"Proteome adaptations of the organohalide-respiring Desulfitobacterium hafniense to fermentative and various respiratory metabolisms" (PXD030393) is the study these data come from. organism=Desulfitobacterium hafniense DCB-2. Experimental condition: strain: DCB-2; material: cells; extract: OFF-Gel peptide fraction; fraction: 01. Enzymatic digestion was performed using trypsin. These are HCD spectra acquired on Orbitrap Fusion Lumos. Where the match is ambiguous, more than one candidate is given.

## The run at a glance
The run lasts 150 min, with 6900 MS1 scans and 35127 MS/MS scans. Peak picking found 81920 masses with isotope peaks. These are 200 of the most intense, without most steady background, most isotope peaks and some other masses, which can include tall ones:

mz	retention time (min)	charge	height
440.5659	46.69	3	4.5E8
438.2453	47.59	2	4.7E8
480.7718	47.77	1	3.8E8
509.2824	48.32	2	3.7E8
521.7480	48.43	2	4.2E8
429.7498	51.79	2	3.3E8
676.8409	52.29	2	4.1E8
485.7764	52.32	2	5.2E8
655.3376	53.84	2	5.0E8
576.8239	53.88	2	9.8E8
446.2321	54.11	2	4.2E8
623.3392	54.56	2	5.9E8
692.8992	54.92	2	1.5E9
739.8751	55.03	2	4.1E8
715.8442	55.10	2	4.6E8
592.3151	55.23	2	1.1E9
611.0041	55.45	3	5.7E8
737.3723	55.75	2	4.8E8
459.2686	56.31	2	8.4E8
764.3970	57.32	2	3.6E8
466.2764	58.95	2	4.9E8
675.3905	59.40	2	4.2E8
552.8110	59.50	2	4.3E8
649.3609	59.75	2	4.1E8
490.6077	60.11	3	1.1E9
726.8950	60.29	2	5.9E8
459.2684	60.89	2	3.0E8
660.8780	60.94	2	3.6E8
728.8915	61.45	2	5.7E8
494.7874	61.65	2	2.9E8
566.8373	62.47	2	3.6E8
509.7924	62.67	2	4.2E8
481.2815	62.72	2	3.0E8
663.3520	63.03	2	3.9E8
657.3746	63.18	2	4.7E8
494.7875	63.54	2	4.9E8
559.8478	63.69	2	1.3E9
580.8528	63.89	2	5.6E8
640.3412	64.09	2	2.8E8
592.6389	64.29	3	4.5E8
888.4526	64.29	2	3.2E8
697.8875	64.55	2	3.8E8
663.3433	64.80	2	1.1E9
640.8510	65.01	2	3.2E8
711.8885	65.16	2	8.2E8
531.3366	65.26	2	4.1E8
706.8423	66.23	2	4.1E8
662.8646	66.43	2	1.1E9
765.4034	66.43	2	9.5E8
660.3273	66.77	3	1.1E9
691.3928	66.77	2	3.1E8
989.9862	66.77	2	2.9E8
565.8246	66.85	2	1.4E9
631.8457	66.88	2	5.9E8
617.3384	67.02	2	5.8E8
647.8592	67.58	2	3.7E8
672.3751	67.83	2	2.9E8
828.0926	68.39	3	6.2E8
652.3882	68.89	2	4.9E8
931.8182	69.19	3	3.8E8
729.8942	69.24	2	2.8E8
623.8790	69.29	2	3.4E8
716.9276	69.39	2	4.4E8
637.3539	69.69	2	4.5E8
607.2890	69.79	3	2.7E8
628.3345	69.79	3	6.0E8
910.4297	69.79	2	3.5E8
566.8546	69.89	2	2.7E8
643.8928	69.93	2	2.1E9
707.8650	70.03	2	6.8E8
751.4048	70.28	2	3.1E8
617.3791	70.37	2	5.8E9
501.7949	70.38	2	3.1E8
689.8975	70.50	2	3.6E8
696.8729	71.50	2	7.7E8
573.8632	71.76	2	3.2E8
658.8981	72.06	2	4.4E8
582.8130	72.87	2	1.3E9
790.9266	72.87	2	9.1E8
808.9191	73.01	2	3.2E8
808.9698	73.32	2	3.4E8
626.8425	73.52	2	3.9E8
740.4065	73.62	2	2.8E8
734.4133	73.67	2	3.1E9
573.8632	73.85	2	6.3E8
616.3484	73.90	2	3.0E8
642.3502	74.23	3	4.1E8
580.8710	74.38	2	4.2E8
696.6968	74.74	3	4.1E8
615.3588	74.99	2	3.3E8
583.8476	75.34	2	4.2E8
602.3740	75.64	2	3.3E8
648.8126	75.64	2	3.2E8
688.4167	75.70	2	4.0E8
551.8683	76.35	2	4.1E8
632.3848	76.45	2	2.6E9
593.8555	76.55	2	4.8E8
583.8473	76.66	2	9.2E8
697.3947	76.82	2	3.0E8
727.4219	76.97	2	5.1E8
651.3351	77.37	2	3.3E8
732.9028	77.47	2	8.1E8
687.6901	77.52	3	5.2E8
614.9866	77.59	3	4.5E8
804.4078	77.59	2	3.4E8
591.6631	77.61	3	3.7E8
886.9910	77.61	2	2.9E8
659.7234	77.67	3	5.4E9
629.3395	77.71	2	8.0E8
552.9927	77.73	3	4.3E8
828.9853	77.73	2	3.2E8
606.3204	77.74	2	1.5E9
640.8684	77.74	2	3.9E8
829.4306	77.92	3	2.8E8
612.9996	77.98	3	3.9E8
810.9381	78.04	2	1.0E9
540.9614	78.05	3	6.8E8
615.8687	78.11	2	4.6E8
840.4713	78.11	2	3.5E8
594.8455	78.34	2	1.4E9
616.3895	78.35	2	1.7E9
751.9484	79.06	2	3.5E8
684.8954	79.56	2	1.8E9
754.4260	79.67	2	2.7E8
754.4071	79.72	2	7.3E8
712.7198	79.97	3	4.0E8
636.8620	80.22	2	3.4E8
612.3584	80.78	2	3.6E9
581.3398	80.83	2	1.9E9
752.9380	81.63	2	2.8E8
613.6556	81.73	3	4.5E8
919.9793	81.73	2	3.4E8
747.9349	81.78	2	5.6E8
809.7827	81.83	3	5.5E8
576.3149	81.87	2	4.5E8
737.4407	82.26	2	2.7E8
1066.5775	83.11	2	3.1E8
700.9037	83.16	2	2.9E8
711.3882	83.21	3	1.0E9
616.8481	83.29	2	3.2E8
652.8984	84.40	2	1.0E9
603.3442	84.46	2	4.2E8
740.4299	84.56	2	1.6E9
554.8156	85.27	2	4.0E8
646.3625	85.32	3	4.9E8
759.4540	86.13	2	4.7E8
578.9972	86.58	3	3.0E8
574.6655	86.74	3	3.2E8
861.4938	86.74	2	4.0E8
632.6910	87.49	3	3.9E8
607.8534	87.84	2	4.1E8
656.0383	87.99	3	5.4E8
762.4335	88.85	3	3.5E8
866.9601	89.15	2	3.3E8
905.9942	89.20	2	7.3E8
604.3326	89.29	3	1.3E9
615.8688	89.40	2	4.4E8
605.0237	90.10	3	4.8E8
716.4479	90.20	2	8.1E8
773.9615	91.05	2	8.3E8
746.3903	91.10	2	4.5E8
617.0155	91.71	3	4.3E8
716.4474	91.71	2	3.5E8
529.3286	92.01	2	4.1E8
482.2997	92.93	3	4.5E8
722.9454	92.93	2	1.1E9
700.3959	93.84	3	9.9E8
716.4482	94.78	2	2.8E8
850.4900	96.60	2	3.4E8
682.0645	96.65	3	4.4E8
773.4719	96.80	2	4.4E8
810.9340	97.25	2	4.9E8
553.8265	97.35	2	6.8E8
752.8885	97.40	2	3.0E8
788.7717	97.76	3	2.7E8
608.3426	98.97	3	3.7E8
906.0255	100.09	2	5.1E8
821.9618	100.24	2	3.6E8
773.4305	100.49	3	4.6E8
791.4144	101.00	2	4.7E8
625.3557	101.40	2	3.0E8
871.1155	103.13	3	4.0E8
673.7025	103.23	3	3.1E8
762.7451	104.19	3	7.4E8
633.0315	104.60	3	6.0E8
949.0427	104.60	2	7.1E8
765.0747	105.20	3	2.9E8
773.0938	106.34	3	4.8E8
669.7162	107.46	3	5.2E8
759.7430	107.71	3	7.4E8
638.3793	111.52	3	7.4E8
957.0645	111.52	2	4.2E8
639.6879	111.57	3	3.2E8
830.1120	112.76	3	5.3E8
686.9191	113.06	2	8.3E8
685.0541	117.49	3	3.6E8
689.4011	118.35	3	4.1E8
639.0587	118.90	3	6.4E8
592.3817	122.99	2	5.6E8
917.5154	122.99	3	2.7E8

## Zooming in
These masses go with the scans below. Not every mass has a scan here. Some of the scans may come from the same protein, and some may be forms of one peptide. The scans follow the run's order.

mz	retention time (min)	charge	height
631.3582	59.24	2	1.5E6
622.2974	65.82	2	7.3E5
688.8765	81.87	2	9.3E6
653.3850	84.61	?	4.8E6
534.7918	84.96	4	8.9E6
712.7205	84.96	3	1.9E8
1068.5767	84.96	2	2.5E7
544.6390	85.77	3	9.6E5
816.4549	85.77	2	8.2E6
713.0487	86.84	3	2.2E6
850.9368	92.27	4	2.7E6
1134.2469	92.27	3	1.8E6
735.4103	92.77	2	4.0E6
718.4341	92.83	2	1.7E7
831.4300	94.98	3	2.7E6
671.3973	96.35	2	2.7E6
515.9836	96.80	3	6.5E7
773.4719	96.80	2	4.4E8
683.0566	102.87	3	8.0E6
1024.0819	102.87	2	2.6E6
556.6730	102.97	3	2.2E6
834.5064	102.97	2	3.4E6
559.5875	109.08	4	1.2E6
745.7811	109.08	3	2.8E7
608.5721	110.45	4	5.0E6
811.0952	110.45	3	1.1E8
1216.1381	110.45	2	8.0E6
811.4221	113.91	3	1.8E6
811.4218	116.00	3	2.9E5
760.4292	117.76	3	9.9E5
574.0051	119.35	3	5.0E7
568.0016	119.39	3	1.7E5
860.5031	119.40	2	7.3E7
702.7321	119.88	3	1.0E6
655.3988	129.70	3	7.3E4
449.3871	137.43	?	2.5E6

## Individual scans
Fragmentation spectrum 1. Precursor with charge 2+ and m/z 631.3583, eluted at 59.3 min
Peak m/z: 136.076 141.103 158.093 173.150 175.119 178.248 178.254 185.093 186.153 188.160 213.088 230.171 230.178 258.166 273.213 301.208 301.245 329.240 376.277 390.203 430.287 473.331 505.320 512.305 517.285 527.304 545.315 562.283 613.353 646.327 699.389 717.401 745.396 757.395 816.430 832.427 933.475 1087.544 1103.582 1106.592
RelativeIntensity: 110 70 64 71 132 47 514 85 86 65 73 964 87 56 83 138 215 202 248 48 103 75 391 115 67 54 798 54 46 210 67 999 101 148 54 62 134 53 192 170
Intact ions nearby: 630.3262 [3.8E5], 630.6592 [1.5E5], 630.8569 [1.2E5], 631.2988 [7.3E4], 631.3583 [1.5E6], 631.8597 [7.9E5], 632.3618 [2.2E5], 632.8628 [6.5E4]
Candidates, best first:
1. [TMT6plex]-VTDPDEK[TMT6plex]: 99%
From: histidine kinase (Dhaf_0916, B8FY92)
Peak assignments:
376.277,y1 +K[TMT6plex]
505.320,y2 +E
717.401,y4 +PD
832.427,y5 +D
933.475,y6 +T
329.240,b1 +[TMT6plex]-V
430.287,b2 +T
545.315,b3 +D
757.395,b5 +PD
699.389,y4-H2O
527.304,b3-H2O
301.245,a1
185.093,int DP-CO
213.088,int DP
230.171,intact tag

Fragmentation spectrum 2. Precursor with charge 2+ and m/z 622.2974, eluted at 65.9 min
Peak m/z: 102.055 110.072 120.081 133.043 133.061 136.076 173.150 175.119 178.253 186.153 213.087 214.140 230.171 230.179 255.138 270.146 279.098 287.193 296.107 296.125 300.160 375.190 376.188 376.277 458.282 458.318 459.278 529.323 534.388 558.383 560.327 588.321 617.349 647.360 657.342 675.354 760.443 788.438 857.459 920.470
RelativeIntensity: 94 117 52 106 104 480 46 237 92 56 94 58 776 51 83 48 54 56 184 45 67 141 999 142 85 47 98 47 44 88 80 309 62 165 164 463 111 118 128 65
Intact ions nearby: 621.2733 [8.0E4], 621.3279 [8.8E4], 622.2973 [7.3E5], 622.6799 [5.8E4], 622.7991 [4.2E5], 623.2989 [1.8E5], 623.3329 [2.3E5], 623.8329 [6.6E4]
Candidates, best first:
1. [TMT6plex]-GTAESIC[Carbamidomethyl]YN: 99%
From: Small ribosomal subunit protein uS7 (rpsG, B8G1W2)
Peak assignments:
133.061,y1 +N
296.125,y2 +Y
287.193,b1 +[TMT6plex]-G
459.278,b3 +TA
588.321,b4 +E
675.354,b5 +S
788.438,b6 +I
279.098,y2-NH3
657.342,b5-H2O
560.327,a4
647.360,a5
760.443,a6
102.055,immonium E
133.043,immonium C(cam)
136.076,immonium Y
230.171,intact tag

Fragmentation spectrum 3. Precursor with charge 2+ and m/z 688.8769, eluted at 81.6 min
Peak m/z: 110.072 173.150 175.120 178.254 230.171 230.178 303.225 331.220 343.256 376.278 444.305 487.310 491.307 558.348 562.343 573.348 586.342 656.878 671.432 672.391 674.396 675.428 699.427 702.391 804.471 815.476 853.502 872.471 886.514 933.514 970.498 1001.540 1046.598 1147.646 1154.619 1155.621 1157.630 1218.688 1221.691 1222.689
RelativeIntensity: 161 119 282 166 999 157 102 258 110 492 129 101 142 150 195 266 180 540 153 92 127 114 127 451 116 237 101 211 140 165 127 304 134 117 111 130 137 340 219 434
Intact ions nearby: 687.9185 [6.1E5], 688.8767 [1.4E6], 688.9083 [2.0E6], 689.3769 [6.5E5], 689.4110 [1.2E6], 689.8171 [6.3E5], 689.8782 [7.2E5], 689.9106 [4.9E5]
Candidates, best first:
1. [TMT6plex]-LNEIM[Oxidation]AVADR: 90%
From: ABC transporter related (Dhaf_2258, B8FSS8)
Peak assignments:
175.120,y1 +R
343.256,b1 +[TMT6plex]-L
586.342,b3 +NE
699.427,b4 +I
970.498,y9-CH4SO
853.502,b6-CH4SO
558.348,a3
671.432,a4
656.878,p-CH4SO++
230.171,intact tag

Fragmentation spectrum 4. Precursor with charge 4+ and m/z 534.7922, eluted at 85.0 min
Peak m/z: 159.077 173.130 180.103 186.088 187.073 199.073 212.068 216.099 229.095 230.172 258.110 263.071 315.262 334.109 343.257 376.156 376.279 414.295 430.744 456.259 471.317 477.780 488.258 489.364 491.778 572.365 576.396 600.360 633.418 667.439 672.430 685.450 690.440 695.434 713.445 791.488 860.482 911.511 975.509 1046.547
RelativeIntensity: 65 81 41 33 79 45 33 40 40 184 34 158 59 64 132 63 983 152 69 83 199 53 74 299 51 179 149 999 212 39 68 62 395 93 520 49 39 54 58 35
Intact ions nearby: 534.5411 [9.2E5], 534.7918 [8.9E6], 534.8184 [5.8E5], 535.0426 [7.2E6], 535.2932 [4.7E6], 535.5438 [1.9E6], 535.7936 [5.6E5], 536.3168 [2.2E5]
Candidates, best first:
1. [TMT6plex]-IAGELM[Oxidation]DAANNTGGSIK[TMT6plex]: 99%
From: Small ribosomal subunit protein uS7 (rpsG, B8G1W2)
Peak assignments:
376.279,y1 +K[TMT6plex]
489.364,y2 +I
576.396,y3 +S
633.418,y4 +G
690.440,y5 +G
791.488,y6 +T
343.257,b1 +[TMT6plex]-I
414.295,b2 +A
471.317,b3 +G
600.360,b4 +E
713.445,b5 +L
860.482,b6 +M[Oxidation]
975.509,b7 +D
1046.547,b8 +A
672.430,y5-H2O
695.434,b5-H2O
911.511,b7-CH4SO
315.262,a1
572.365,a4
685.450,a5
159.077,int TG
186.088,int AN
187.073,int GE
216.099,int NT
229.095,int NN
258.110,int AGE
263.071,int M[Oxidation]D
334.109,int M[Oxidation]DA
376.156,int LM[Oxidation]D
230.172,intact tag

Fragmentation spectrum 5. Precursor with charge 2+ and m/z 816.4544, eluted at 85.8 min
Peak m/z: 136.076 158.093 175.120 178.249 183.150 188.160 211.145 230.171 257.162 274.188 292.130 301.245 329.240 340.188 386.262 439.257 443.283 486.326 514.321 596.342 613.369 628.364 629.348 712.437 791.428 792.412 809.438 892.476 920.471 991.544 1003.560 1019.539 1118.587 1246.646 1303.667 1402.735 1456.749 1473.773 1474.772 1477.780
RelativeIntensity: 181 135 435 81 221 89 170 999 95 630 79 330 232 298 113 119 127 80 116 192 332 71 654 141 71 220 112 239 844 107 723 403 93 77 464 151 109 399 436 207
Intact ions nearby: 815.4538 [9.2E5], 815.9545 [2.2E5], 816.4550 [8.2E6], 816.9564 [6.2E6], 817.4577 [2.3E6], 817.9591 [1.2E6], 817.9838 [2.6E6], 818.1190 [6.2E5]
Candidates, best first:
1. [TMT6plex]-VGGAN[Deamidated]YQVPIEVR: 99%
From: Small ribosomal subunit protein uS7 (rpsG, B8G1W2)
Peak assignments:
175.120,y1 +R
274.188,y2 +V
613.369,y5 +PIE
712.437,y6 +V
1003.560,y8 +YQ
1118.587,y9 +N[Deamidated]
1246.646,y11 +GA
1303.667,y12 +G
329.240,b1 +[TMT6plex]-V
386.262,b2 +G
443.283,b3 +G
514.321,b4 +A
629.348,b5 +N[Deamidated]
792.412,b6 +Y
920.471,b7 +Q
1019.539,b8 +V
158.093,y1-NH3
257.162,y2-NH3
596.342,y5-NH3
301.245,a1
486.326,a4
892.476,a7
991.544,a8
183.150,int PI-CO
211.145,int PI
292.130,int YQ
340.188,int PIE
439.257,int VPIE
136.076,immonium Y
230.171,intact tag

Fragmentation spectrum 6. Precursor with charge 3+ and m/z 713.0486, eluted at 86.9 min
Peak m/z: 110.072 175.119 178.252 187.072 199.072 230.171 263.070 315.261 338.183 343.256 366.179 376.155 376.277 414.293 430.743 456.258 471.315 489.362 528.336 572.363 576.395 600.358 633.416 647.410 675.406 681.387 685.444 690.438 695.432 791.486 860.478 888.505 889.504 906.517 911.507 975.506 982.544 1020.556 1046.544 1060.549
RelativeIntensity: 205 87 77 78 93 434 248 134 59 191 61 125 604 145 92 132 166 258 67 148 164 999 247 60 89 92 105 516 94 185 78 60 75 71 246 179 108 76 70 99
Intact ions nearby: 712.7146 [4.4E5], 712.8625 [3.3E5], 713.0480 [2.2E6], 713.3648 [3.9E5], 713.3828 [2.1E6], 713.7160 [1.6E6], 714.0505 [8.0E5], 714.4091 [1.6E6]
Compared with scan 4, this peptide measures about 0.98 Da heavier. Shared peaks include scan 4's b7, b8, y1, y2, y3, y4, y5 and y6.
Candidates, best first:
1. [TMT6plex]-IAGELM[Oxidation]DAANN[Deamidated]TGGSIK[TMT6plex]: 90%
2. [TMT6plex]-IAGELM[Oxidation]DAAN[Deamidated]NTGGSIK[TMT6plex]: 5%
Too few site-determining ions to place the modification firmly.
From: Small ribosomal subunit protein uS7 (rpsG, B8G1W2)
Peak assignments, taking the likeliest candidate:
376.277,y1 +K[TMT6plex]
489.362,y2 +I
576.395,y3 +S
633.416,y4 +G
690.438,y5 +G
791.486,y6 +T
906.517,y7 +N[Deamidated]
1020.556,y8 +N
343.256,b1 +[TMT6plex]-I
414.293,b2 +A
471.315,b3 +G
600.358,b4 +E
860.478,b6 +LM[Oxidation]
975.506,b7 +D
1046.544,b8 +A
888.505,y7-H2O
695.432,b5-H2O
911.507,b7-CH4SO
982.544,b8-CH4SO
315.261,a1
572.363,a4
187.072,int GE
263.070,int M[Oxidation]D
376.155,int LM[Oxidation]D
230.171,intact tag

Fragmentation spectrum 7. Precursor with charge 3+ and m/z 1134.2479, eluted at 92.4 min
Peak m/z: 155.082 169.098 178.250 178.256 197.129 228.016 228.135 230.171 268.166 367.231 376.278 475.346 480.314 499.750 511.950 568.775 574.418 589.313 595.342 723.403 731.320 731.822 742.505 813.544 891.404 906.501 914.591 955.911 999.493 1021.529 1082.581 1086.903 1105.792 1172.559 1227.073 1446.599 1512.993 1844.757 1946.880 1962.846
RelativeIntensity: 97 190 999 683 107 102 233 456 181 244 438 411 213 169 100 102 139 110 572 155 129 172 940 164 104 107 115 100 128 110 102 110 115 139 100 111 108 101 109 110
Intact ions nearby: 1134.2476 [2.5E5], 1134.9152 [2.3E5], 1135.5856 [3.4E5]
Candidates, best first:
1. [TMT6plex]-HLDQM[Oxidation]QSSC[Carbamidomethyl]EIEVDGGINLDTAPAVVK[TMT6plex]: 99%
From: Ribulose-phosphate 3-epimerase (rpe, B8FS70)
Peak assignments:
376.278,y1 +K[TMT6plex]
475.346,y2 +V
574.418,y3 +V
742.505,y5 +PA
813.544,y6 +A
914.591,y7 +T
367.231,b1 +[TMT6plex]-H
480.314,b2 +L
595.342,b3 +D
723.403,b4 +Q
499.750,b6++ +M[Oxidation]Q
1172.559,b8 +SS
731.320,b10++ +C[Carbamidomethyl]E
1021.529,b7-CH4SO
169.098,int AP
228.135,int IN
268.166,int PAV
230.171,intact tag
731.822,b10++ isotope

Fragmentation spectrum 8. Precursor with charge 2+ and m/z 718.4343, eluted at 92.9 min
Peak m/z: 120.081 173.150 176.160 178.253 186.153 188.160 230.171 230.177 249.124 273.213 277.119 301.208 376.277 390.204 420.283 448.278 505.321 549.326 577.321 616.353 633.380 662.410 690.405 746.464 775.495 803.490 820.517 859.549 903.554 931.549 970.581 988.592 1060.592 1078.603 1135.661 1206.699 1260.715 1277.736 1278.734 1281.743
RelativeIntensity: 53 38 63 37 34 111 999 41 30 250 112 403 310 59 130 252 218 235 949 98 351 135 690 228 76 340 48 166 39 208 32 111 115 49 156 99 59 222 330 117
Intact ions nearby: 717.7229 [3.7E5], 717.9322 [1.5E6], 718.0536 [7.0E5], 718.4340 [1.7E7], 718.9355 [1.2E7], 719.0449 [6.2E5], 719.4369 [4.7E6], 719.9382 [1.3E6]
Candidates, best first:
1. [TMT6plex]-AFELIQEK[TMT6plex]: 99%
From: Small ribosomal subunit protein uS7 (rpsG, B8G1W2)
Peak assignments:
376.277,y1 +K[TMT6plex]
505.321,y2 +E
633.380,y3 +Q
746.464,y4 +I
859.549,y5 +L
988.592,y6 +E
1135.661,y7 +F
301.208,b1 +[TMT6plex]-A
448.278,b2 +F
577.321,b3 +E
690.405,b4 +L
803.490,b5 +I
931.549,b6 +Q
1060.592,b7 +E
616.353,y3-NH3
970.581,y6-H2O
273.213,a1
420.283,a2
549.326,a3
662.410,a4
775.495,a5
903.554,a6
249.124,int FE-CO
277.119,int FE
390.204,int FEL
120.081,immonium F
230.171,intact tag

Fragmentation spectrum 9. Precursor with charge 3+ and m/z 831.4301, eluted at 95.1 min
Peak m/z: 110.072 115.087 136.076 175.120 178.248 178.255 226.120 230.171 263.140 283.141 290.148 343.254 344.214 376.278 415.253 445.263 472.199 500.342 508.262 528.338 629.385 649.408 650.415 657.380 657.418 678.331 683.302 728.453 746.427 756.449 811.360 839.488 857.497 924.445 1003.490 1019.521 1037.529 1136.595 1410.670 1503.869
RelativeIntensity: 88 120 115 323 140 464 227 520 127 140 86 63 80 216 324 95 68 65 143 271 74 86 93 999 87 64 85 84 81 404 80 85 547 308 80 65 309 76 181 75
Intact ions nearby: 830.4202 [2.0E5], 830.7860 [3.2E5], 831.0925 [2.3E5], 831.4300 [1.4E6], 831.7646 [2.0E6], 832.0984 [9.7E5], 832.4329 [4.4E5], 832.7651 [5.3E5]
Candidates, best first:
1. [TMT6plex]-NALEVTPQGGC[Carbamidomethyl]VIIQTYEDR: 99%
From: histidine kinase (Dhaf_0916, B8FY92)
Peak assignments:
175.120,y1 +R
290.148,y2 +D
683.302,y5 +TYE
811.360,y6 +Q
924.445,y7 +I
1037.529,y8 +I
1136.595,y9 +V
1410.670,y12 +GGC[Carbamidomethyl]
344.214,b1 +[TMT6plex]-N
415.253,b2 +A
528.338,b3 +L
657.380,b4 +E
756.449,b5 +V
857.497,b6 +T
1019.521,y8-H2O
839.488,b6-H2O
500.342,a3
629.385,a4
728.453,a5
226.120,int PQ
283.141,int PQG
136.076,immonium Y
230.171,intact tag

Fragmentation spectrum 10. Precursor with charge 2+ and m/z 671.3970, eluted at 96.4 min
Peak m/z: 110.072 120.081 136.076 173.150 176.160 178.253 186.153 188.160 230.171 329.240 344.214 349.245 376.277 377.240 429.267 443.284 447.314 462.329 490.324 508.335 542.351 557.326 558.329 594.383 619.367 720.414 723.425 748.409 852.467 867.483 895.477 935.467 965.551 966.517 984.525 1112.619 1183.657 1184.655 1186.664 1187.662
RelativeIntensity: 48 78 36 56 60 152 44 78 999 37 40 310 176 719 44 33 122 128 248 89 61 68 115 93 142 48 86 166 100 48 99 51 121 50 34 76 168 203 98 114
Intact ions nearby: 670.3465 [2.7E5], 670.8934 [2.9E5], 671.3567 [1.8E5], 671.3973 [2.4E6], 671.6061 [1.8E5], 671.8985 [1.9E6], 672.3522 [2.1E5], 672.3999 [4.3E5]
Candidates, best first:
1. [TMT6plex]-FIEEFAK[TMT6plex]: 99%
From: Ribulose-phosphate 3-epimerase (rpe, B8FS70)
Peak assignments:
376.277,y1 +K[TMT6plex]
447.314,y2 +A
594.383,y3 +F
723.425,y4 +E
852.467,y5 +E
965.551,y6 +I
377.240,b1 +[TMT6plex]-F
490.324,b2 +I
619.367,b3 +E
748.409,b4 +E
895.477,b5 +F
966.517,b6 +A
349.245,a1
462.329,a2
720.414,a4
867.483,a5
120.081,immonium F
230.171,intact tag

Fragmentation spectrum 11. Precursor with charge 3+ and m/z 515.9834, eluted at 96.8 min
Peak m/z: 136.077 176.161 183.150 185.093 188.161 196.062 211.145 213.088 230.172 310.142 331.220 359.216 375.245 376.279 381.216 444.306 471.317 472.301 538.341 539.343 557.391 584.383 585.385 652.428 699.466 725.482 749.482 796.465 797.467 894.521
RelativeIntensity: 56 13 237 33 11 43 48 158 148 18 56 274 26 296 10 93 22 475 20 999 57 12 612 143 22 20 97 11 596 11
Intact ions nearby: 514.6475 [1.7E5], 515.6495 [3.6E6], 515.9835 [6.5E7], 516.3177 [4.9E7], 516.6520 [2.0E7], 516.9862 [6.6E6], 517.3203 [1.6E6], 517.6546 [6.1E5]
Candidates, best first:
1. [TMT6plex]-EILPDPIYK[TMT6plex]: 99%
From: Small ribosomal subunit protein uS7 (rpsG, B8G1W2)
Peak assignments:
376.279,y1 +K[TMT6plex]
539.343,y2 +Y
652.428,y3 +I
749.482,y4 +P
375.245,y4++
359.216,b1 +[TMT6plex]-E
472.301,b2 +I
585.385,b3 +L
797.467,b5 +PD
894.521,b6 +P
331.220,a1
444.306,a2
557.391,a3
183.150,int LP-CO
185.093,int PD-CO
211.145,int LP
213.088,int PD
310.142,int PDP
136.077,immonium Y
230.172,intact tag

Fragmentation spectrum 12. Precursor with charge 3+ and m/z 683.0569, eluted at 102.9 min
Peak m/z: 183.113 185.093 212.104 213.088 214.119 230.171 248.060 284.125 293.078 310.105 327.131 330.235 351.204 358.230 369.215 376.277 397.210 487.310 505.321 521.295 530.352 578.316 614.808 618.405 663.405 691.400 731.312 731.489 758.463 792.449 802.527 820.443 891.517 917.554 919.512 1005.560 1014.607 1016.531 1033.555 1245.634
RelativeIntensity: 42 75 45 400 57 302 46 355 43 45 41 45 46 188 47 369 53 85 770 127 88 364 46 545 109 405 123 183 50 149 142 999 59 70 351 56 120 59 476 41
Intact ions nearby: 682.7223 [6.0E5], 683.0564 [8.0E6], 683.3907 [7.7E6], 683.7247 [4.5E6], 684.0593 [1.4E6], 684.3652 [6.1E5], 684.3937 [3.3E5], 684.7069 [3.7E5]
Candidates, best first:
1. [TMT6plex]-QYGLEVNPDALIEK[TMT6plex]: 99%
From: ABC transporter related (Dhaf_2258, B8FSS8)
Peak assignments:
376.277,y1 +K[TMT6plex]
505.321,y2 +E
618.405,y3 +I
731.489,y4 +L
802.527,y5 +A
917.554,y6 +D
1014.607,y7 +P
358.230,b1 +[TMT6plex]-Q
521.295,b2 +Y
578.316,b3 +G
691.400,b4 +L
820.443,b5 +E
919.512,b6 +V
1033.555,b7 +N
1245.634,b9 +PD
487.310,y2-H2O
1016.531,b7-NH3
330.235,a1
663.405,a4
792.449,a5
891.517,a6
1005.560,a7
185.093,int PD-CO
212.104,int NP
213.088,int PD
214.119,int VN
284.125,int PDA
327.131,int NPD
397.210,int PDAL
230.171,intact tag

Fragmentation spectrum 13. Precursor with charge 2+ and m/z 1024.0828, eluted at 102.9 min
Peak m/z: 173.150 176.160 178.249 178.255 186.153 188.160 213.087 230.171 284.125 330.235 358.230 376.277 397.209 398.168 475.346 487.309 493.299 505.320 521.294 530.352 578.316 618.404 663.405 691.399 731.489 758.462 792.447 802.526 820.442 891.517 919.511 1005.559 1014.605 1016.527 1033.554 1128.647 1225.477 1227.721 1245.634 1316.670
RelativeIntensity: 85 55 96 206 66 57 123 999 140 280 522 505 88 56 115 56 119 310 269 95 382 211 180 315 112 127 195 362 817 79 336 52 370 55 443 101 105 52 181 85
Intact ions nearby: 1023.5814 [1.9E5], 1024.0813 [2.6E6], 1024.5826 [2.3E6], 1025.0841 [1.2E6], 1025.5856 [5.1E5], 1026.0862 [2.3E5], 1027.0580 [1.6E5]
Same neutral mass as scan 12, in a different charge state and at about the same time. The peaks in common include that scan's b7, b9, y1, y2, y3, y4, y5 and y7.
Candidates, best first:
1. [TMT6plex]-QYGLEVNPDALIEK[TMT6plex]: 99%
From: ABC transporter related (Dhaf_2258, B8FSS8)
Peak assignments:
376.277,y1 +K[TMT6plex]
505.320,y2 +E
618.404,y3 +I
731.489,y4 +L
802.526,y5 +A
1014.605,y7 +PD
1128.647,y8 +N
1227.721,y9 +V
358.230,b1 +[TMT6plex]-Q
521.294,b2 +Y
578.316,b3 +G
691.399,b4 +L
820.442,b5 +E
919.511,b6 +V
1033.554,b7 +N
1245.634,b9 +PD
1316.670,b10 +A
487.309,y2-H2O
1016.527,b7-NH3
330.235,a1
493.299,a2
663.405,a4
792.447,a5
891.517,a6
1005.559,a7
213.087,int PD
284.125,int PDA
397.209,int PDAL
398.168,int NPDA
230.171,intact tag

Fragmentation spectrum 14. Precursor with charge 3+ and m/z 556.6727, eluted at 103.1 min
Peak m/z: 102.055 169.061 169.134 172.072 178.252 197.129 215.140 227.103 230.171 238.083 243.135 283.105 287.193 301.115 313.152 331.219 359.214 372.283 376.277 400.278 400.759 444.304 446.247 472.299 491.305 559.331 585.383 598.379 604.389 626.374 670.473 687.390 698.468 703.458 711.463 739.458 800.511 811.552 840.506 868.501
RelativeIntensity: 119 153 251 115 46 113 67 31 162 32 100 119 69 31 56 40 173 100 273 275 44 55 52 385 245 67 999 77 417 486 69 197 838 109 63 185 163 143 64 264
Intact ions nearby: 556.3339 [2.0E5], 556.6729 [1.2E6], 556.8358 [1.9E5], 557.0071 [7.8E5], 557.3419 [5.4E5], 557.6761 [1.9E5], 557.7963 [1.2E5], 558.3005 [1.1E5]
Candidates, best first:
1. [TMT6plex]-GLPELEPVLDK[TMT6plex]: 99%
From: histidine kinase (Dhaf_0916, B8FY92)
Peak assignments:
376.277,y1 +K[TMT6plex]
491.305,y2 +D
604.389,y3 +L
703.458,y4 +V
800.511,y5 +P
400.759,y5++
287.193,b1 +[TMT6plex]-G
400.278,b2 +L
626.374,b4 +PE
739.458,b5 +L
868.501,b6 +E
372.283,a2
598.379,a4
711.463,a5
840.506,a6
102.055,immonium E
230.171,intact tag

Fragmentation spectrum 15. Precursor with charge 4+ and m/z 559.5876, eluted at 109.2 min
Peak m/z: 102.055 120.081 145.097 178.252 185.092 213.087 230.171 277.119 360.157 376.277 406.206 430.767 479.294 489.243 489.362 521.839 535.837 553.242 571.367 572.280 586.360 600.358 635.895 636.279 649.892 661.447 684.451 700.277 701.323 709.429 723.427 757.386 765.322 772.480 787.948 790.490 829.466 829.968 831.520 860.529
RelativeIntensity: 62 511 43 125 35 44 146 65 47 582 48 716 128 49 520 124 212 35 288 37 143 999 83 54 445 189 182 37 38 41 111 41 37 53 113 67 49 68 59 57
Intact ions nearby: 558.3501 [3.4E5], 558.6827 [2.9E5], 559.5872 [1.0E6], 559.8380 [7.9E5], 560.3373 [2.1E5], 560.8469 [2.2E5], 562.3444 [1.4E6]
Candidates, best first:
1. [TMT6plex]-TGK[TMT6plex]DPIEVFETALK[TMT6plex]: 99%
From: Small ribosomal subunit protein uS7 (rpsG, B8G1W2)
Peak assignments:
376.277,y1 +K[TMT6plex]
489.362,y2 +L
661.447,y4 +TA
790.490,y5 +E
860.529,b4
430.767,b4++
479.294,b5++ +P
535.837,b6++ +I
600.358,b7++ +E
649.892,b8++ +V
723.427,b9++ +F
787.948,b10++ +E
772.480,y5-H2O
829.466,b11-H2O++
185.092,int DP-CO
213.087,int DP
277.119,int FE
102.055,immonium E
120.081,immonium F
230.171,intact tag
829.968,b11-H2O++ isotope

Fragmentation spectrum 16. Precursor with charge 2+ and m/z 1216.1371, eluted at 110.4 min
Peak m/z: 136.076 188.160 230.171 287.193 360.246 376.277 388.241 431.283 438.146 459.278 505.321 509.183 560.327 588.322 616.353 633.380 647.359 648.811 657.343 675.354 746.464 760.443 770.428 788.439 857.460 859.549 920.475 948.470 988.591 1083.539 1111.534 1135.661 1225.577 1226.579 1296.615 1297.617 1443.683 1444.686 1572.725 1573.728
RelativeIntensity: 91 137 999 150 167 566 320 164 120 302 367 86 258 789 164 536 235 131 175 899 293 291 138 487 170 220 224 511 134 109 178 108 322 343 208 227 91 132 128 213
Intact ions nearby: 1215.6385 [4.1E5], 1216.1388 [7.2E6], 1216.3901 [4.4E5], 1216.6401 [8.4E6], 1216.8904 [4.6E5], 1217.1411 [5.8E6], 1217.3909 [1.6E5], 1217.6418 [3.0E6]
Against scan 8, the neutral mass is about 995.41 Da heavier. Recurring here: that scan's y1, y2, y3, y4, y5, y6 and y7. Moved by the same mass: scan 8's b1 to 1296.615 (b10 here), b2 to 1443.683 (b11 here), b3 to 1572.725 (b12 here).
Candidates, best first:
1. [TMT6plex]-GTAESIC[Carbamidomethyl]YNAFELIQEK[TMT6plex]: 99%
From: Small ribosomal subunit protein uS7 (rpsG, B8G1W2)
Peak assignments:
376.277,y1 +K[TMT6plex]
505.321,y2 +E
633.380,y3 +Q
746.464,y4 +I
859.549,y5 +L
988.591,y6 +E
1135.661,y7 +F
287.193,b1 +[TMT6plex]-G
388.241,b2 +T
459.278,b3 +A
588.322,b4 +E
675.354,b5 +S
788.439,b6 +I
948.470,b7 +C[Carbamidomethyl]
1111.534,b8 +Y
1225.577,b9 +N
1296.615,b10 +A
1443.683,b11 +F
1572.725,b12 +E
616.353,y3-NH3
657.343,b5-H2O
770.428,b6-H2O
360.246,a2
431.283,a3
560.327,a4
647.359,a5
760.443,a6
920.475,a7
1083.539,a8
438.146,int C[Carbamidomethyl]YN
509.183,int C[Carbamidomethyl]YNA
136.076,immonium Y
230.171,intact tag
1226.579,b9 isotope
1297.617,b10 isotope
1444.686,b11 isotope
1573.728,b12 isotope

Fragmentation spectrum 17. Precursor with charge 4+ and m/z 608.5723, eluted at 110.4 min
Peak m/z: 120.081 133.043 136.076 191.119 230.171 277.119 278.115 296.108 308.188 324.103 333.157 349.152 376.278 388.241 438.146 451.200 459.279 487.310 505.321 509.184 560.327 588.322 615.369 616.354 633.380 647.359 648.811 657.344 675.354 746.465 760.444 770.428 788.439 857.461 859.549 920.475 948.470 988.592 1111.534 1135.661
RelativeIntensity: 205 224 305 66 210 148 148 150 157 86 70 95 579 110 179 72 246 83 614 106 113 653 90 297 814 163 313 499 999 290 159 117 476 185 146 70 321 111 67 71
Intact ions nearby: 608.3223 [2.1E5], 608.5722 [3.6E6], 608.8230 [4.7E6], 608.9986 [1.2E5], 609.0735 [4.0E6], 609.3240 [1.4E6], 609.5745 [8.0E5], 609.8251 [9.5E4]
The same neutral mass as scan 16, in a different charge state and at about the same time. The peaks in common include scan 16's b8, y1, y2, y3, y4, y5, y6 and y7.
Candidates, best first:
1. [TMT6plex]-GTAESIC[Carbamidomethyl]YNAFELIQEK[TMT6plex]: 99%
From: Small ribosomal subunit protein uS7 (rpsG, B8G1W2)
Peak assignments:
376.278,y1 +K[TMT6plex]
505.321,y2 +E
633.380,y3 +Q
746.465,y4 +I
859.549,y5 +L
988.592,y6 +E
1135.661,y7 +F
388.241,b2 +[TMT6plex]-GT
459.279,b3 +A
588.322,b4 +E
675.354,b5 +S
788.439,b6 +I
948.470,b7 +C[Carbamidomethyl]
1111.534,b8 +Y
487.310,y2-H2O
615.369,y3-H2O
616.354,y3-NH3
308.188,y3-H2O++
657.344,b5-H2O
770.428,b6-H2O
560.327,a4
647.359,a5
760.444,a6
920.475,a7
277.119,int FE
278.115,int YN
296.108,int C[Carbamidomethyl]Y-CO
324.103,int C[Carbamidomethyl]Y
333.157,int NAF
349.152,int YNA
438.146,int C[Carbamidomethyl]YN
509.184,int C[Carbamidomethyl]YNA
120.081,immonium F
133.043,immonium C(cam)
136.076,immonium Y
230.171,intact tag

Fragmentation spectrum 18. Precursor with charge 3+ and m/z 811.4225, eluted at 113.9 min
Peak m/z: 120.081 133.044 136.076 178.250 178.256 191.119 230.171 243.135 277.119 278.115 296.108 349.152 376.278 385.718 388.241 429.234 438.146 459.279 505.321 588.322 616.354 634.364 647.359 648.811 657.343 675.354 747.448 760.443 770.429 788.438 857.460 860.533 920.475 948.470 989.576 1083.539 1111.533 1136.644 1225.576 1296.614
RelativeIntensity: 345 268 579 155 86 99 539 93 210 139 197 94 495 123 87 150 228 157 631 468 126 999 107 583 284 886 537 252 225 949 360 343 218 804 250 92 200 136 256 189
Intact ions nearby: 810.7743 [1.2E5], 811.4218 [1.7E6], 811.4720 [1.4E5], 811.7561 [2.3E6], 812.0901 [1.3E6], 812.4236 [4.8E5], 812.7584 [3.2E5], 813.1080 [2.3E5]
Compared with scan 17, the neutral mass is about 0.99 Da heavier. The peaks in common include scan 17's b3, b4, b5, b6, b7, b8, y1 and y2. Moved by the same mass: that scan's y3 to 634.364, y4 to 747.448, y5 to 860.533, y6 to 989.576, y7 to 1136.644.
Candidates, best first:
1. [TMT6plex]-GTAESIC[Carbamidomethyl]YNAFELIQ[Deamidated]EK[TMT6plex]: 99%
From: Small ribosomal subunit protein uS7 (rpsG, B8G1W2)
Peak assignments:
376.278,y1 +K[TMT6plex]
505.321,y2 +E
634.364,y3 +Q[Deamidated]
747.448,y4 +I
860.533,y5 +L
989.576,y6 +E
1136.644,y7 +F
388.241,b2 +[TMT6plex]-GT
459.279,b3 +A
588.322,b4 +E
675.354,b5 +S
788.438,b6 +I
948.470,b7 +C[Carbamidomethyl]
1111.533,b8 +Y
1225.576,b9 +N
1296.614,b10 +A
616.354,y3-H2O
657.343,b5-H2O
770.429,b6-H2O
647.359,a5
760.443,a6
920.475,a7
1083.539,a8
243.135,int EL
277.119,int FE
278.115,int YN
349.152,int YNA
438.146,int C[Carbamidomethyl]YN
120.081,immonium F
133.044,immonium C(cam)
136.076,immonium Y
230.171,intact tag

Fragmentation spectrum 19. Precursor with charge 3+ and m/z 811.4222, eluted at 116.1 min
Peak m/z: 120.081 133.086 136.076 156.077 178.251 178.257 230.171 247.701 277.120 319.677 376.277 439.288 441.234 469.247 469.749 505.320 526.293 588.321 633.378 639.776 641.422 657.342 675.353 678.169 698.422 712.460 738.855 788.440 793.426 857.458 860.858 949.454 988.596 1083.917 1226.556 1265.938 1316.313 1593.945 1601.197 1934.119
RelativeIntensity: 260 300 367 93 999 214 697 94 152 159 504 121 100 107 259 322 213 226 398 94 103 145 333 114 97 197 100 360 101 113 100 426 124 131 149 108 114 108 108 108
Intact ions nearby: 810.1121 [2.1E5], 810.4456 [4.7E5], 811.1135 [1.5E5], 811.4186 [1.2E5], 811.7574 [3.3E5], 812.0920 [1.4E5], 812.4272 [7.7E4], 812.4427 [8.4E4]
The same precursor as scan 18, but 2 min later. A modification may sit on another residue here, which would move the fragments between the two sites. Recurring here: that scan's b4, b5, b6, y1 and y2.
Candidates, best first:
1. [TMT6plex]-GTAESIC[Carbamidomethyl]YN[Deamidated]AFELIQEK[TMT6plex]: 90%
From: Small ribosomal subunit protein uS7 (rpsG, B8G1W2)
Peak assignments:
376.277,y1 +K[TMT6plex]
505.320,y2 +E
633.378,y3 +Q
988.596,y6 +ELI
588.321,b4
675.353,b5 +S
788.440,b6 +I
1226.556,b9 +C[Carbamidomethyl]YN[Deamidated]
657.342,b5-H2O
120.081,immonium F
136.076,immonium Y
230.171,intact tag

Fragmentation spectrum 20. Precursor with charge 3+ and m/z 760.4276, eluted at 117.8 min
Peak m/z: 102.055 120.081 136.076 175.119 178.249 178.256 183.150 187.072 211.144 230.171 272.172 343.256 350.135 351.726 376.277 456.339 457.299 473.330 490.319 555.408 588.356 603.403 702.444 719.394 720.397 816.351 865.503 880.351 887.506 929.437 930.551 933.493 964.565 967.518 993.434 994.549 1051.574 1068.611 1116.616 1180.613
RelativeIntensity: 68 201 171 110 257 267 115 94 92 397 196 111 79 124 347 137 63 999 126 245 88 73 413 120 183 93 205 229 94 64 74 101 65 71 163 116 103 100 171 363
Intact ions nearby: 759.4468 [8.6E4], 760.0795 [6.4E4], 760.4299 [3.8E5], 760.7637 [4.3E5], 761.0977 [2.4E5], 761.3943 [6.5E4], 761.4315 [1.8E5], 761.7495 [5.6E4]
Candidates, best first:
1. [TMT6plex]-ILVM[Oxidation]YEGEIVGELDPK[TMT6plex]: 99%
From: ABC transporter related (Dhaf_2258, B8FSS8)
Peak assignments:
376.277,y1 +K[TMT6plex]
473.330,y2 +P
588.356,y3 +D
887.506,y6 +GEL
343.256,b1 +[TMT6plex]-I
456.339,b2 +L
555.408,b3 +V
702.444,b4 +M[Oxidation]
865.503,b5 +Y
994.549,b6 +E
1051.574,b7 +G
1180.613,b8 +E
930.551,b6-CH4SO
1116.616,b8-CH4SO
187.072,int EG
350.135,int YEG
102.055,immonium E
136.076,immonium Y
230.171,intact tag

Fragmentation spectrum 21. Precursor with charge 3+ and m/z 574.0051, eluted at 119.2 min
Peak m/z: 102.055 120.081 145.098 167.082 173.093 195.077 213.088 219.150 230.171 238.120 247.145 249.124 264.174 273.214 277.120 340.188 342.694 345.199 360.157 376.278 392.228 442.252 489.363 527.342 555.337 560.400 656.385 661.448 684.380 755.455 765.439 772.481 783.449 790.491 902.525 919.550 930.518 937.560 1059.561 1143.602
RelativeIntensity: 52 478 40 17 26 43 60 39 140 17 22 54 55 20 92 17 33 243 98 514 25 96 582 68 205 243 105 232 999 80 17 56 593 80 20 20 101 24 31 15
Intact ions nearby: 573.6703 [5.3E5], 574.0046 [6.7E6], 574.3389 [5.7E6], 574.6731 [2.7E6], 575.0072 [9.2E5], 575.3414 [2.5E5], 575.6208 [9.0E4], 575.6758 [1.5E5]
Relative to scan 15, this peptide measures about 515.33 Da lighter. The peaks in common include that scan's y1, y2, y4 and y5. Shifted by that mass: that scan's b4 to 345.199 (b1 here).
Candidates, best first:
1. [TMT6plex]-DPIEVFETALK[TMT6plex]: 99%
From: Small ribosomal subunit protein uS7 (rpsG, B8G1W2)
Peak assignments:
376.278,y1 +K[TMT6plex]
489.363,y2 +L
560.400,y3 +A
661.448,y4 +T
790.491,y5 +E
937.560,y6 +F
345.199,b1 +[TMT6plex]-D
442.252,b2 +P
555.337,b3 +I
684.380,b4 +E
783.449,b5 +V
930.518,b6 +F
1059.561,b7 +E
772.481,y5-H2O
919.550,y6-H2O
765.439,b5-H2O
527.342,a3
656.385,a4
755.455,a5
902.525,a6
145.098,int TA-CO
173.093,int TA
219.150,int VF-CO
247.145,int VF
249.124,int FE-CO
277.120,int FE
340.188,int PIE
102.055,immonium E
120.081,immonium F
230.171,intact tag

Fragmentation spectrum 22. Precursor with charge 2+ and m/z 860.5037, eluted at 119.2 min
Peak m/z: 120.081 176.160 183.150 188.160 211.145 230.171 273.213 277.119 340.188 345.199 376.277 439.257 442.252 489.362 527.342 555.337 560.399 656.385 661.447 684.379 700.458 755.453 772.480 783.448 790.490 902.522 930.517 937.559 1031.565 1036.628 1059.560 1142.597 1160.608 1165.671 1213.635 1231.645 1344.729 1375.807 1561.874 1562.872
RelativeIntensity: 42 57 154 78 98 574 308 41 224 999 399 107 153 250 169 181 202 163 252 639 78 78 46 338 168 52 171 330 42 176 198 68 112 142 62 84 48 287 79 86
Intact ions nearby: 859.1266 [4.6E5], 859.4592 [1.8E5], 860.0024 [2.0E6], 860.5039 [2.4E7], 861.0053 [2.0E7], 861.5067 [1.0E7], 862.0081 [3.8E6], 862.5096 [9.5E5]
The same neutral mass as scan 21, in a different charge state and at about the same time. Recurring here: that scan's b6, b7, y1, y2, y3, y4, y5 and y6.
Candidates, best first:
1. [TMT6plex]-DPIEVFETALK[TMT6plex]: 99%
From: Small ribosomal subunit protein uS7 (rpsG, B8G1W2)
Peak assignments:
376.277,y1 +K[TMT6plex]
489.362,y2 +L
560.399,y3 +A
661.447,y4 +T
790.490,y5 +E
937.559,y6 +F
1036.628,y7 +V
1165.671,y8 +E
1375.807,y10 +PI
345.199,b1 +[TMT6plex]-D
442.252,b2 +P
555.337,b3 +I
684.379,b4 +E
783.448,b5 +V
930.517,b6 +F
1059.560,b7 +E
1160.608,b8 +T
1231.645,b9 +A
1344.729,b10 +L
772.480,y5-H2O
1142.597,b8-H2O
1213.635,b9-H2O
527.342,a3
656.385,a4
755.453,a5
902.522,a6
1031.565,a7
183.150,int PI-CO
211.145,int PI
277.119,int FE
340.188,int PIE
439.257,int PIEV
120.081,immonium F
230.171,intact tag

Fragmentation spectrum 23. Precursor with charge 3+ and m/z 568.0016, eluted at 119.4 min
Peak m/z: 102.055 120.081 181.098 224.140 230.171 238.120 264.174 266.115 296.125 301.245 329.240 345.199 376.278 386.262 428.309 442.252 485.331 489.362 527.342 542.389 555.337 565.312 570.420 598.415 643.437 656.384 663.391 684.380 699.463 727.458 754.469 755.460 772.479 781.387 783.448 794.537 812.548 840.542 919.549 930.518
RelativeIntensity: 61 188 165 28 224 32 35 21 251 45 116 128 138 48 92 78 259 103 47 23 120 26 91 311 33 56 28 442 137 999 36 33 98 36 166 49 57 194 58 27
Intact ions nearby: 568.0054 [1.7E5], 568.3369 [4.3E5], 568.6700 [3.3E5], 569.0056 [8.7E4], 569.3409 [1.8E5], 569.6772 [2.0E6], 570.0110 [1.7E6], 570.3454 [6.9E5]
Relative to scan 22, this peptide measures about 18.01 Da lighter. Shared peaks include scan 22's b1, b2, b3, b4, b5, b6, y1 and y2. Shifted by that mass: that scan's y4 to 643.437, y5 to 772.479, y6 to 919.549.
Candidates, best first:
1. [TMT6plex]-DPIEVFET[Dehydrated]ALK[TMT6plex]: 70%
2. [TMT6plex]-DPIEVFE[Dehydrated]TALK[TMT6plex]: 10%
3. something unlisted: 20%
Too few site-determining ions to place the modification firmly.
From: Small ribosomal subunit protein uS7 (rpsG, B8G1W2), if the peptide is right
Peak assignments, taking the likeliest candidate:
376.278,y1 +K[TMT6plex]
489.362,y2 +L
643.437,y4 +T[Dehydrated]A
772.479,y5 +E
919.549,y6 +F
345.199,b1 +[TMT6plex]-D
442.252,b2 +P
555.337,b3 +I
684.380,b4 +E
783.448,b5 +V
930.518,b6 +F
542.389,y3-H2O
754.469,y5-H2O
755.460,y5-NH3
527.342,a3
656.384,a4
102.055,immonium E
120.081,immonium F
230.171,intact tag

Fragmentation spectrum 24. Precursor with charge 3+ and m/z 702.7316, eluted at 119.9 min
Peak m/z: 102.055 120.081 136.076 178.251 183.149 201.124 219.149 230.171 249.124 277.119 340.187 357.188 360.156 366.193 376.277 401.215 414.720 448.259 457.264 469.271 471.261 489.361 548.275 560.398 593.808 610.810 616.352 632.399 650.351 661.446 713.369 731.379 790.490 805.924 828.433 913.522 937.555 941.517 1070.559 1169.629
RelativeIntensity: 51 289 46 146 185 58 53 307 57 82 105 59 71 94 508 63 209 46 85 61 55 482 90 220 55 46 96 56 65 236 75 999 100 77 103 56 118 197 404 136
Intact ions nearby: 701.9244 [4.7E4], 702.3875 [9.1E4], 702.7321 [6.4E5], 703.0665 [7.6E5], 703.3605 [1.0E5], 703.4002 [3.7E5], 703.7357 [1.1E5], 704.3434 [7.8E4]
Compared with scan 15, the neutral mass is about 129.15 Da lighter. Recurring here: that scan's y1, y2, y4 and y5. Shifted by that mass, divided by the ion's charge: scan 15's b4 to 731.379, b4++ to 366.193, b5++ to 414.720, b6++ to 471.261.
Candidates, best first:
1. [TMT6plex]-TGK[Succinyl]DPIEVFETALK[TMT6plex]: 90%
From: Small ribosomal subunit protein uS7 (rpsG, B8G1W2)
Peak assignments:
376.277,y1 +K[TMT6plex]
489.361,y2 +L
560.398,y3 +A
661.446,y4 +T
790.490,y5 +E
937.555,y6 +F
616.352,b3 +[TMT6plex]-TGK[Succinyl]
731.379,b4 +D
366.193,b4++
828.433,b5 +P
414.720,b5++
941.517,b6 +I
471.261,b6++
1070.559,b7 +E
1169.629,b8 +V
713.369,b4-H2O
357.188,b4-H2O++
913.522,a6
249.124,int FE-CO
277.119,int FE
340.187,int PIE
102.055,immonium E
120.081,immonium F
230.171,intact tag

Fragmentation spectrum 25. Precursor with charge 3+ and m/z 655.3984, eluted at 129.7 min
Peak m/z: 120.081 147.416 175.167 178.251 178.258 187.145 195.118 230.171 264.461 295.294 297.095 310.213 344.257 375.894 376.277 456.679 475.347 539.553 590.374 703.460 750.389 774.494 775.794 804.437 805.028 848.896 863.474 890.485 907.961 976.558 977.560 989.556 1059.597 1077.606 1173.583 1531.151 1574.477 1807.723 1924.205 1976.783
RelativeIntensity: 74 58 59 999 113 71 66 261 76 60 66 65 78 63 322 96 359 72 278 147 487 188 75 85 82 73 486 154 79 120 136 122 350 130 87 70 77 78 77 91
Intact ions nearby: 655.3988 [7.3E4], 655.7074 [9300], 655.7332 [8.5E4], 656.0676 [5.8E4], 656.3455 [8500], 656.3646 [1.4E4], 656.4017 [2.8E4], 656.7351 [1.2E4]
Candidates, best first:
1. [TMT6plex]-LEYDLLTIALDVK[TMT6plex]: 99%
From: histidine kinase (Dhaf_0916, B8FY92)
Peak assignments:
376.277,y1 +K[TMT6plex]
475.347,y2 +V
590.374,y3 +D
703.460,y4 +L
774.494,y5 +A
750.389,b4
863.474,b5 +L
976.558,b6 +L
1077.606,b7 +T
1059.597,b7-H2O
230.171,intact tag
977.560,b6 isotope

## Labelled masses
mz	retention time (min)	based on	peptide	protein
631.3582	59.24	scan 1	[TMT6plex]-VTDPDEK[TMT6plex]	histidine kinase (B8FY92)
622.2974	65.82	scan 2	[TMT6plex]-GTAESIC[Carbamidomethyl]YN	rpsG
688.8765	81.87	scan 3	[TMT6plex]-LNEIM[Oxidation]AVADR	ABC transporter related (B8FSS8)
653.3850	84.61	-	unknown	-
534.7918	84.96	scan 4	[TMT6plex]-IAGELM[Oxidation]DAANNTGGSIK[TMT6plex]	rpsG
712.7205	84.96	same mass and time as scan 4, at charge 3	[TMT6plex]-IAGELM[Oxidation]DAANNTGGSIK[TMT6plex]	rpsG
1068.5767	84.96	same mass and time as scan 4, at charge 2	[TMT6plex]-IAGELM[Oxidation]DAANNTGGSIK[TMT6plex]	rpsG
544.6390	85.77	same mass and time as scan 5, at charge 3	[TMT6plex]-VGGAN[Deamidated]YQVPIEVR	rpsG
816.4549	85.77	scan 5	[TMT6plex]-VGGAN[Deamidated]YQVPIEVR	rpsG
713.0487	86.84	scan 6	[TMT6plex]-IAGELM[Oxidation]DAANN[Deamidated]TGGSIK[TMT6plex] (site uncertain)	rpsG
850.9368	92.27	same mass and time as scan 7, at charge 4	[TMT6plex]-HLDQM[Oxidation]QSSC[Carbamidomethyl]EIEVDGGINLDTAPAVVK[TMT6plex]	rpe
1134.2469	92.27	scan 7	[TMT6plex]-HLDQM[Oxidation]QSSC[Carbamidomethyl]EIEVDGGINLDTAPAVVK[TMT6plex]	rpe
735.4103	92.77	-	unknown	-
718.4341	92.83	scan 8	[TMT6plex]-AFELIQEK[TMT6plex]	rpsG
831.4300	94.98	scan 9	[TMT6plex]-NALEVTPQGGC[Carbamidomethyl]VIIQTYEDR	histidine kinase (B8FY92)
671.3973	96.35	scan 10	[TMT6plex]-FIEEFAK[TMT6plex]	rpe
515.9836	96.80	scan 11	[TMT6plex]-EILPDPIYK[TMT6plex]	rpsG
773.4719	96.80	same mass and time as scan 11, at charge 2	[TMT6plex]-EILPDPIYK[TMT6plex]	rpsG
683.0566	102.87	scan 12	[TMT6plex]-QYGLEVNPDALIEK[TMT6plex]	ABC transporter related (B8FSS8)
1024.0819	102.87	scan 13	[TMT6plex]-QYGLEVNPDALIEK[TMT6plex]	ABC transporter related (B8FSS8)
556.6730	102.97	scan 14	[TMT6plex]-GLPELEPVLDK[TMT6plex]	histidine kinase (B8FY92)
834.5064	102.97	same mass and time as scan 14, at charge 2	[TMT6plex]-GLPELEPVLDK[TMT6plex]	histidine kinase (B8FY92)
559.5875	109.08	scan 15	[TMT6plex]-TGK[TMT6plex]DPIEVFETALK[TMT6plex]	rpsG
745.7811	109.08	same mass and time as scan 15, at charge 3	[TMT6plex]-TGK[TMT6plex]DPIEVFETALK[TMT6plex]	rpsG
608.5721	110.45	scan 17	[TMT6plex]-GTAESIC[Carbamidomethyl]YNAFELIQEK[TMT6plex]	rpsG
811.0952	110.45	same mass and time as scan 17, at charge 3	[TMT6plex]-GTAESIC[Carbamidomethyl]YNAFELIQEK[TMT6plex]	rpsG
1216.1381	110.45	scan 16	[TMT6plex]-GTAESIC[Carbamidomethyl]YNAFELIQEK[TMT6plex]	rpsG
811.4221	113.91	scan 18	[TMT6plex]-GTAESIC[Carbamidomethyl]YNAFELIQ[Deamidated]EK[TMT6plex]	rpsG
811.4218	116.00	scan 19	[TMT6plex]-GTAESIC[Carbamidomethyl]YN[Deamidated]AFELIQEK[TMT6plex]	rpsG
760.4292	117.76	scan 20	[TMT6plex]-ILVM[Oxidation]YEGEIVGELDPK[TMT6plex]	ABC transporter related (B8FSS8)
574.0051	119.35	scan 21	[TMT6plex]-DPIEVFETALK[TMT6plex]	rpsG
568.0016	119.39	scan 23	[TMT6plex]-DPIEVFET[Dehydrated]ALK[TMT6plex] (uncertain)	rpsG, if the peptide is right
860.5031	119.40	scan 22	[TMT6plex]-DPIEVFETALK[TMT6plex]	rpsG
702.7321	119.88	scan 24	[TMT6plex]-TGK[Succinyl]DPIEVFETALK[TMT6plex]	rpsG
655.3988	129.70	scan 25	[TMT6plex]-LEYDLLTIALDVK[TMT6plex]	histidine kinase (B8FY92)
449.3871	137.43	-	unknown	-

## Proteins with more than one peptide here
- Scans 1, 9, 14 and 25: 4 peptides of histidine kinase (Dhaf_0916, B8FY92). These scans cover residues 45-57, 226-236, 407-413 and 498-517 of its 599 residues.
- Scans 2, 4, 5, 6, 8, 11, 15, 16, 17, 18, 19, 21, 22 and 24: 8 peptides of Small ribosomal subunit protein uS7 (rpsG, B8G1W2). These scans cover residues 11-19, 37-67, 80-92 and 120-136 of its 156 residues. Scan 23 may belong here too.
- Scans 3, 12, 13 and 20: 3 peptides of ABC transporter related (Dhaf_2258, B8FSS8). These scans cover residues 128-141, 201-210 and 474-489 of its 514 residues.
- Scans 7 and 10: 2 peptides of Ribulose-phosphate 3-epimerase (rpe, B8FS70). These scans cover residues 74-80 and 161-187 of its 224 residues.